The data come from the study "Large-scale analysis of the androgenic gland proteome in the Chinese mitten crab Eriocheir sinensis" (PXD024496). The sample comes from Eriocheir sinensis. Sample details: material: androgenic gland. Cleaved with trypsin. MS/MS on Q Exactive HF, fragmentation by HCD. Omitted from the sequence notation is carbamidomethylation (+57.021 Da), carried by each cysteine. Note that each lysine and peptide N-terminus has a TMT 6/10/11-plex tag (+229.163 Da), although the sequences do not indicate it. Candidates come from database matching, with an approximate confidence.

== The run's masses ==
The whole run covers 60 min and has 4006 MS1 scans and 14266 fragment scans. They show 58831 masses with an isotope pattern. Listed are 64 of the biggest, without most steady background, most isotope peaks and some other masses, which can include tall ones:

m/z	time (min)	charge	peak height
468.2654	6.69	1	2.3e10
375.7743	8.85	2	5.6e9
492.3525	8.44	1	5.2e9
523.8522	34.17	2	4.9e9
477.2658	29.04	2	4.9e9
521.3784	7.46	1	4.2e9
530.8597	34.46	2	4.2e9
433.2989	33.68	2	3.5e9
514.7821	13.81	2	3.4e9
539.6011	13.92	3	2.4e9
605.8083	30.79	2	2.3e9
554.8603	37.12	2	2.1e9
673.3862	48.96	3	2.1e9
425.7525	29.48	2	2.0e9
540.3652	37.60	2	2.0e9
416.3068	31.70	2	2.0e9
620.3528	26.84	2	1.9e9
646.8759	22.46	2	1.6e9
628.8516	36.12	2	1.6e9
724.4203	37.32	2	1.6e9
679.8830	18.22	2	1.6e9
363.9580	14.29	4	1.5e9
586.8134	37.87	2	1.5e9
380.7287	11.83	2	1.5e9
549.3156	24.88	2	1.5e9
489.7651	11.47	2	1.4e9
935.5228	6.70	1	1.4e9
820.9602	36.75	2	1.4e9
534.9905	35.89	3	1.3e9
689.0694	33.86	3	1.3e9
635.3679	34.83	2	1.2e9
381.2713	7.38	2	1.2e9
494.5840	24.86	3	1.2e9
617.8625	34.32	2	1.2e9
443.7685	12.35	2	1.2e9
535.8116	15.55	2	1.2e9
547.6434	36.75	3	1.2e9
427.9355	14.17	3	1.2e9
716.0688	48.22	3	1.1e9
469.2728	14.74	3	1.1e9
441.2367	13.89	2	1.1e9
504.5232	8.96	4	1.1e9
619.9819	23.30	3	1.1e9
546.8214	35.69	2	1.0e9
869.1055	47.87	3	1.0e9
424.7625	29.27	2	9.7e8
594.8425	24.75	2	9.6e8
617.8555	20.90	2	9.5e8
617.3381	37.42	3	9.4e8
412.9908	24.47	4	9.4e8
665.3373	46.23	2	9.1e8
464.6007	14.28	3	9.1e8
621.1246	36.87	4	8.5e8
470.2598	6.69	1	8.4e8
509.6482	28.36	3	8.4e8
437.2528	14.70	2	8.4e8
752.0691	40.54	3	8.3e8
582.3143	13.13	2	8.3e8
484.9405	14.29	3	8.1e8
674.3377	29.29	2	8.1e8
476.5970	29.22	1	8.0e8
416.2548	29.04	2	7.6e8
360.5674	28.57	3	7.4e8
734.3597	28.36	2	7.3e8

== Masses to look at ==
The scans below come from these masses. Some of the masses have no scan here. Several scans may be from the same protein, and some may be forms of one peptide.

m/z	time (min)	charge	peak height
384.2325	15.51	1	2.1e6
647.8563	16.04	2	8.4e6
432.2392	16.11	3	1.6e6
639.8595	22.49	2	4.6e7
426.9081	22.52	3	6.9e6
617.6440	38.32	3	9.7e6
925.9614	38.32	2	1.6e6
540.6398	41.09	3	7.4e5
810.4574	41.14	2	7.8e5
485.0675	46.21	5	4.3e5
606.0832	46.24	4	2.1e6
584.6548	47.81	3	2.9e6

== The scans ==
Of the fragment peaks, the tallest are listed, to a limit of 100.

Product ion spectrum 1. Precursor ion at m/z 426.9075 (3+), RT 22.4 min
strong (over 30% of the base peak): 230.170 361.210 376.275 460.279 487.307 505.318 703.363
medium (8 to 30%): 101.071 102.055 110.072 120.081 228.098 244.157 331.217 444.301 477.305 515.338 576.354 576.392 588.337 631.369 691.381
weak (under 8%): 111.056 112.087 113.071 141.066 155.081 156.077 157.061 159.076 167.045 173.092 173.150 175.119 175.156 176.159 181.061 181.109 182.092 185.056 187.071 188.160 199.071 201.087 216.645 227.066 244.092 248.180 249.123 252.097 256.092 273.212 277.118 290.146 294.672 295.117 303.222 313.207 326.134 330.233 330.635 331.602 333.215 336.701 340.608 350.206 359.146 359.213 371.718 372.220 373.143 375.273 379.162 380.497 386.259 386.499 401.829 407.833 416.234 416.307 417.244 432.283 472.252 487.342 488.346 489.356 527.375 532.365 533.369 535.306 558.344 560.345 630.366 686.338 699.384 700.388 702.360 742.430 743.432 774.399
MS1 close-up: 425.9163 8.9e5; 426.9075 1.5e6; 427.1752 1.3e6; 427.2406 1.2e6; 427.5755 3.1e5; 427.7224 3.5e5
Peak assignments: Imm-Q (101.071), Imm-E (102.055), internal DA-CO (159.076), internal AE-CO (173.092), internal DA (187.071), internal AE (201.087), cleaved tag (230.170), internal QD (244.092), y2-H2O(2+) (244.157), a1 (333.215), b1 (361.210), y1 (376.275), a2 (432.283), b2 (460.279), y2-H2O (487.307), y2 (505.318), y3-H2O (558.344), a3 (560.345), y3 (576.354), b3 (588.337), b4-NH3 (686.338), y4 (691.381), b4 (703.363), b5 (774.399)
Candidate peptides:
1. MVQDAEK - high
From: Heat shock 70 kDa protein cognate 4 (HSP70, B5AMI7, Eriocheir sinensis)

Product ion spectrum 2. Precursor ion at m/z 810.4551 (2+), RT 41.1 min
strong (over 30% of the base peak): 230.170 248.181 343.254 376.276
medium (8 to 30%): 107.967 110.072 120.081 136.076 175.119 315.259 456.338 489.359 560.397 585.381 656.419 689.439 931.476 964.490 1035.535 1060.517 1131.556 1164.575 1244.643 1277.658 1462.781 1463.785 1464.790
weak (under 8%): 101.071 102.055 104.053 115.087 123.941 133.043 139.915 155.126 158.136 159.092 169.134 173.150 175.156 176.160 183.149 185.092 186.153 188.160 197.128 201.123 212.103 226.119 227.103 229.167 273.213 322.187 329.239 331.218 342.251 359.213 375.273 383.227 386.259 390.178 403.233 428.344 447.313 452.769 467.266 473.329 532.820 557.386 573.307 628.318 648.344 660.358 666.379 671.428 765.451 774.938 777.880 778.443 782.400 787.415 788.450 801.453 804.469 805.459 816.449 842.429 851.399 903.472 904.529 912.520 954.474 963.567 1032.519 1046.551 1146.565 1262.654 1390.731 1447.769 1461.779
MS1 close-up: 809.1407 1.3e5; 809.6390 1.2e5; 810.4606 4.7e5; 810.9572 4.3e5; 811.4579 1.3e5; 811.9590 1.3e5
Peak assignments: Imm-E (102.055), Imm-C(cam) (133.043), cleaved tag (230.170), a1 (315.259), b1 (343.254), y1 (376.276), a2 (428.344), b2 (456.338), y2 (489.359), a3 (557.386), y3 (560.397), b3 (585.381), b4 (656.419), y4-H2O (671.428), y4 (689.439), a5 (788.450), precursor-H2O(2+) (801.453), y5 (804.469), b5 (816.449), b6 (931.476), y6 (964.490), a7 (1032.519), y7 (1035.535), b7 (1060.517), b8 (1131.556), y8-H2O (1146.565), y8 (1164.575), b9 (1244.643), y9 (1277.658)
Candidate peptides:
1. ILEACN(+0.98)EAIK - high
From: Heat shock 70 kDa protein cognate 4 (HSP70, B5AMI7, Eriocheir sinensis)

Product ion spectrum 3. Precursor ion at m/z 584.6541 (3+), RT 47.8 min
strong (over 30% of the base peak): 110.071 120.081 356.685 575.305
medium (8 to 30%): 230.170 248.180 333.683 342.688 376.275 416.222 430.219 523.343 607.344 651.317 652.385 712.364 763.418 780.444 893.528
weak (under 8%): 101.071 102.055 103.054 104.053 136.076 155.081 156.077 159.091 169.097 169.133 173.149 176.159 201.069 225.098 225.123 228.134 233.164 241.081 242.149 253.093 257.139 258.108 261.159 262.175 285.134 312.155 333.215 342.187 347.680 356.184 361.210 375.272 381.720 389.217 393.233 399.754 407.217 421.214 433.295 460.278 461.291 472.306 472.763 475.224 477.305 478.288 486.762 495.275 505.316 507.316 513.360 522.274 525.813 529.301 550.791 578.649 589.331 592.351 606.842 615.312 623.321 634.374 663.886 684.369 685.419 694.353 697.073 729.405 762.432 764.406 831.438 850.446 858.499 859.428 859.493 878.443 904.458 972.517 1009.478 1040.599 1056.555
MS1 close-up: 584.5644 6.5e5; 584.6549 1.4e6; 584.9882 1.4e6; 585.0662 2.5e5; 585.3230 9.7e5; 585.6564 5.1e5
Peak assignments: Imm-Q (101.071), Imm-E (102.055), Imm-M (104.053), Imm-H (110.071), Imm-F (120.081), internal N(+0.98)H-CO (225.098), cleaved tag (230.170), internal FL-CO (233.164), internal LQ (242.149), internal N(+0.98)H (253.093), internal HF-CO (257.139), internal QE (258.108), internal FL (261.159), y2(2+) (262.175), internal HF (285.134), a1 (333.215), b4-H2O(2+) (347.680), b4(2+) (356.685), b1 (361.210), y1 (376.275), y4-H2O(2+) (381.720), internal FLQ (389.217), b5-H2O(2+) (421.214), b5(2+) (430.219), b2 (460.278), b6(2+) (486.762), y2 (523.343), b7(2+) (550.791), b3 (575.305), precursor-H2O(3+) (578.649), y7(2+) (589.331), b8(2+) (615.312), y3-H2O (634.374), y3 (652.385), a4 (684.369), b4-H2O (694.353), b4 (712.364), y4-H2O (762.432), y4-NH3 (763.418), y4 (780.444), a5 (831.438), b5 (859.428), y5 (893.528), b6 (972.517), y6 (1040.599)
Candidate peptides:
1. MVN(+0.98)HFLQEFK - high
From: Heat shock 70 kDa protein cognate 4 (HSP70, B5AMI7, Eriocheir sinensis)

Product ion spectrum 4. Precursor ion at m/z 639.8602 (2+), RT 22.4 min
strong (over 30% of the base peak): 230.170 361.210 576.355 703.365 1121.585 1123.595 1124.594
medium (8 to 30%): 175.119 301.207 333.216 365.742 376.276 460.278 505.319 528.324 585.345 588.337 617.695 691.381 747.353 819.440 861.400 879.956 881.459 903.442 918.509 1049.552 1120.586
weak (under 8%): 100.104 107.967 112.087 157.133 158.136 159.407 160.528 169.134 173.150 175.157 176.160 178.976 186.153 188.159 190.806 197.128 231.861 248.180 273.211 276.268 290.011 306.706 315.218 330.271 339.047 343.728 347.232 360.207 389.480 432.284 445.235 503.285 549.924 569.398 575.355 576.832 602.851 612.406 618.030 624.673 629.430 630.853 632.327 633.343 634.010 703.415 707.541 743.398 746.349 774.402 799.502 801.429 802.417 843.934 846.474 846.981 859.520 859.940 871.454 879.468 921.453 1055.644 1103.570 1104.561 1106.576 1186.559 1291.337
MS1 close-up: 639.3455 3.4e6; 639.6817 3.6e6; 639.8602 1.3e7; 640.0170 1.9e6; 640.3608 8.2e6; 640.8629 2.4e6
Same neutral mass as scan 1, in a different charge state and at about the same time. Shared peaks include that scan's b2, b3, b4, b5, y1, y2, y3 and y4.
Peak assignments: cleaved tag (230.170), a1 (333.216), b1 (361.210), y1 (376.276), a2 (432.284), b2 (460.278), y2 (505.319), y3 (576.355), b3 (588.337), precursor-H2O(2+) (630.853), y4 (691.381), b4 (703.365), b5 (774.402), y5-H2O (801.429), y5-NH3 (802.417), y5 (819.440), b6 (903.442), y6 (918.509)
Candidate peptides:
1. MVQDAEK - high
From: Heat shock 70 kDa protein cognate 4 (HSP70, B5AMI7, Eriocheir sinensis)

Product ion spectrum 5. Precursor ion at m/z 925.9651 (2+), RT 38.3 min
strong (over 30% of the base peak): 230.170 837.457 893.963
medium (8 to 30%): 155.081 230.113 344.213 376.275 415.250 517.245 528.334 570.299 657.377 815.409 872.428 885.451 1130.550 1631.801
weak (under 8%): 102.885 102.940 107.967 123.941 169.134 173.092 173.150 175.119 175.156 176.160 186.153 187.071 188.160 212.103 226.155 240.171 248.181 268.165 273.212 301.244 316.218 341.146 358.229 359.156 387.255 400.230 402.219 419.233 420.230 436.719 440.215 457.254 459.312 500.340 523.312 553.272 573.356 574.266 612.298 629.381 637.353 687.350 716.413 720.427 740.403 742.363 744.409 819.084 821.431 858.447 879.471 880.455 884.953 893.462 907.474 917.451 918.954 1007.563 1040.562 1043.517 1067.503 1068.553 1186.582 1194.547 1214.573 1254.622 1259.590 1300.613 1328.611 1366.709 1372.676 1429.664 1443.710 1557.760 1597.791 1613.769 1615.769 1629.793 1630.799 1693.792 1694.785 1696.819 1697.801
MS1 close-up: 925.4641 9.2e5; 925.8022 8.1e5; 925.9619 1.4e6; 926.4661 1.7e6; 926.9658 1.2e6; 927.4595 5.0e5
Peak assignments: cleaved tag (230.170), a1 (316.218), b1 (344.213), y1 (376.275), a2 (387.255), b2 (415.250), y2-CH4SO (459.312), a3 (500.340), y2 (523.312), b3 (528.334), y3-CH4SO (573.356), a4 (629.381), y3 (637.353), b4 (657.377), a5 (716.413), y4-CH4SO (720.427), b5 (744.409), a6 (879.471), y5-CH4SO (880.455), precursor-CH4SO(2+) (893.963), b6 (907.474), precursor-NH3(2+) (917.451), y6-CH4SO (1043.517), b7 (1067.503), y7-CH4SO (1130.550), a8 (1186.582), y7 (1194.547), b8 (1214.573), y8-CH4SO (1259.590), a9 (1300.613), b9 (1328.611), y9-CH4SO (1372.676), y10-CH4SO (1443.710)
Candidate peptides:
1. NALESYCFNM(+15.99)K - high
From: Heat shock 70 kDa protein cognate 4 (HSP70, B5AMI7, Eriocheir sinensis)

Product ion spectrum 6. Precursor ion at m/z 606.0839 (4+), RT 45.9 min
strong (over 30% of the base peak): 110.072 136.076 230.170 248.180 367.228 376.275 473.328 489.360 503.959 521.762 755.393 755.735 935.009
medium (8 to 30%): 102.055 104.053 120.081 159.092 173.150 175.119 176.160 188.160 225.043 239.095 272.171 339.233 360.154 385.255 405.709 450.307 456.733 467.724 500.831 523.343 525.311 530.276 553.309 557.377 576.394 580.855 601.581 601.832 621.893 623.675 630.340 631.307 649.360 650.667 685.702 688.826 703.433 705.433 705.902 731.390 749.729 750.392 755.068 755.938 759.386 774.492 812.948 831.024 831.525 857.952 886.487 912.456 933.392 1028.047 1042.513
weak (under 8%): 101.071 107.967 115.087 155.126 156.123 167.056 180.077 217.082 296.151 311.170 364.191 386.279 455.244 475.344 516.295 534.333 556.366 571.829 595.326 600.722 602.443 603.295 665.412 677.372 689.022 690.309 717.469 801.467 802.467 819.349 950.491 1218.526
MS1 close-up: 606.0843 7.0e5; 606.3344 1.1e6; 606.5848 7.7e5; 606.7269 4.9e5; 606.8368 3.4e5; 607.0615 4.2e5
Peak assignments: Imm-H (110.072), Imm-F (120.081), Imm-W (159.092), cleaved tag (230.170), a1 (339.233), internal PFD (360.154), b1 (367.228), y1 (376.275), b5(2+) (456.733), y2 (473.328), y9(3+) (503.959), y5(2+) (523.343), a2 (525.311), b2 (553.309), internal TKP (556.366), y6(2+) (580.855), precursor-H2O(4+) (601.581), precursor-NH3(4+) (601.832), y12(3+) (623.675), b8(2+) (631.307), y7(2+) (649.360), y13(3+) (685.702), b9(2+) (688.826), y8(2+) (705.902), y10(2+) (812.948), y11(2+) (886.487), b5 (912.456), y12(2+) (935.009), y13(2+) (1028.047)
Candidate peptides:
1. HWPFDVIDDNTKPK, carrying a sodium ion in place of a proton (+21.982 Da) at an undetermined site - fairly high
From: Heat shock 70 kDa protein cognate 4 (HSP70, B5AMI7, Eriocheir sinensis)

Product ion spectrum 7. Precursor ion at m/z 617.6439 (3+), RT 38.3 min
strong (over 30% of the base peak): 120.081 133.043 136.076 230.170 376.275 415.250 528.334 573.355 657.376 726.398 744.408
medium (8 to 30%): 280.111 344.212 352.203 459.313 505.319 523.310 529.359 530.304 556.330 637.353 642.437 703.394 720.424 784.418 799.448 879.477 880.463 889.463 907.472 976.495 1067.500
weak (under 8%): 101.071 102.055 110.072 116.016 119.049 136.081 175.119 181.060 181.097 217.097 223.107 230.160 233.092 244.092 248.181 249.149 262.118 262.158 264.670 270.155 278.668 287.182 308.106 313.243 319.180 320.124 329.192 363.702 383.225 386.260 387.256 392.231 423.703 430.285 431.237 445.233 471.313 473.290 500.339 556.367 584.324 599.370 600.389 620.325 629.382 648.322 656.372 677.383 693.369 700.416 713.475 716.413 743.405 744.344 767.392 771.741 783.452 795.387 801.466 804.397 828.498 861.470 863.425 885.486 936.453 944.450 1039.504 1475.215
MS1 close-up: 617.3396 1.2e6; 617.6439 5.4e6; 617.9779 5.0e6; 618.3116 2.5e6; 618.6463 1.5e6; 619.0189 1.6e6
The same neutral mass as scan 5, at another charge and at about the same time. Shared peaks include scan 5's b3, b4, b5, b6, b7, y1, y2 and y3.
Peak assignments: Imm-E (102.055), Imm-F (120.081), Imm-C(cam) (133.043), Imm-Y (136.076), y2-CH4SO(2+) (230.160), cleaved tag (230.170), internal FN (262.118), y2(2+) (262.158), internal CF-CO (280.111), y3-CH4SO(2+) (287.182), internal CF (308.106), y3(2+) (319.180), b1 (344.212), y1 (376.275), a2 (387.256), b2 (415.250), y2-CH4SO (459.313), a3 (500.339), y2 (523.310), b3 (528.334), y3-CH4SO (573.355), y3-NH3 (620.325), a4 (629.382), y3 (637.353), b4 (657.376), a5 (716.413), y4-CH4SO (720.424), b5-H2O (726.398), b5 (744.408), y4-NH3 (767.392), y4 (784.418), a6 (879.477), b6-H2O (889.463), b6 (907.472), y5 (944.450), a7 (1039.504), b7 (1067.500)
Candidate peptides:
1. NALESYCFNM(+15.99)K - high
From: Heat shock 70 kDa protein cognate 4 (HSP70, B5AMI7, Eriocheir sinensis)

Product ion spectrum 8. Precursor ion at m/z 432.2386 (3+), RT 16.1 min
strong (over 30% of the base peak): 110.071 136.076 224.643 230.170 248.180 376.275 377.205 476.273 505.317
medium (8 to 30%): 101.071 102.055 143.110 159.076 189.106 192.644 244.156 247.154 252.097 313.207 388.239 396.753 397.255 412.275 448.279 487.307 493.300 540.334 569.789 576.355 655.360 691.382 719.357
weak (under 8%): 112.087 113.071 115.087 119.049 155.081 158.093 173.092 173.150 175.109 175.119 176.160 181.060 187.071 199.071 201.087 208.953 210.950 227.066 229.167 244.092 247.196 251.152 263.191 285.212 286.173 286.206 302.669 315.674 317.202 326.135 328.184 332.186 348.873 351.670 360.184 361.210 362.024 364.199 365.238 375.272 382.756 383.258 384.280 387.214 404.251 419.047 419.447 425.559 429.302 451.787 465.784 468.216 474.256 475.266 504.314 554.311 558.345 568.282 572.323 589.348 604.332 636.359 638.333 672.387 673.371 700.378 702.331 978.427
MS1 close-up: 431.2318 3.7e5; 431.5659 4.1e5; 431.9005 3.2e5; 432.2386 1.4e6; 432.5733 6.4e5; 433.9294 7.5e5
Compared with scan 4, the neutral mass is about 15.99 Da heavier. Shared peaks include scan 4's y1, y2, y3 and y4. Shifted by that mass: that scan's b1 to 377.205, b2 to 476.273, b3 to 604.332, b4 to 719.357.
Peak assignments: Imm-Q (101.071), Imm-E (102.055), cleaved tag (230.170), y2-H2O(2+) (244.156), y1 (376.275), b1 (377.205), b2-CH4SO (412.275), a2 (448.279), b2 (476.273), y2-H2O (487.307), y2 (505.317), b3-CH4SO (540.334), y3-H2O (558.345), y3 (576.355), b3 (604.332), b4-CH4SO (655.360), y4-H2O (673.371), y4 (691.382), b4-NH3 (702.331), b4 (719.357)
Candidate peptides:
1. M(+15.99)VQDAEK - high
From: Heat shock 70 kDa protein cognate 4 (HSP70, B5AMI7, Eriocheir sinensis)

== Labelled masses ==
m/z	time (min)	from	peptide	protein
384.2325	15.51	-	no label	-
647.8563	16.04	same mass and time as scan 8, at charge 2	M(+15.99)VQDAEK	HSP70
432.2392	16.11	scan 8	M(+15.99)VQDAEK	HSP70
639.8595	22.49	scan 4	MVQDAEK	HSP70
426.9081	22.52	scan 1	MVQDAEK	HSP70
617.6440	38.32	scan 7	NALESYCFNM(+15.99)K	HSP70
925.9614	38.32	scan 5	NALESYCFNM(+15.99)K	HSP70
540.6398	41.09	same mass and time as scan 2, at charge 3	ILEACN(+0.98)EAIK	HSP70
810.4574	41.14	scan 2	ILEACN(+0.98)EAIK	HSP70
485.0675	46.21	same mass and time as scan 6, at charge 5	HWPFDVIDDNTKPK and a sodium ion in place of a proton (+21.982 Da), position not fixed by the fragments	HSP70
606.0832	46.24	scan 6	HWPFDVIDDNTKPK with a sodium ion in place of a proton (+21.982 Da); the site is not settled	HSP70
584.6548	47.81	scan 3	MVN(+0.98)HFLQEFK	HSP70

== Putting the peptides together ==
- Scans 1, 2, 3, 4, 5, 6, 7 and 8: 5 peptides of Heat shock 70 kDa protein cognate 4 (HSP70, B5AMI7, Eriocheir sinensis). These scans cover residues 89-102, 237-246, 518-524, 540-550 and 570-579 of its 650 residues.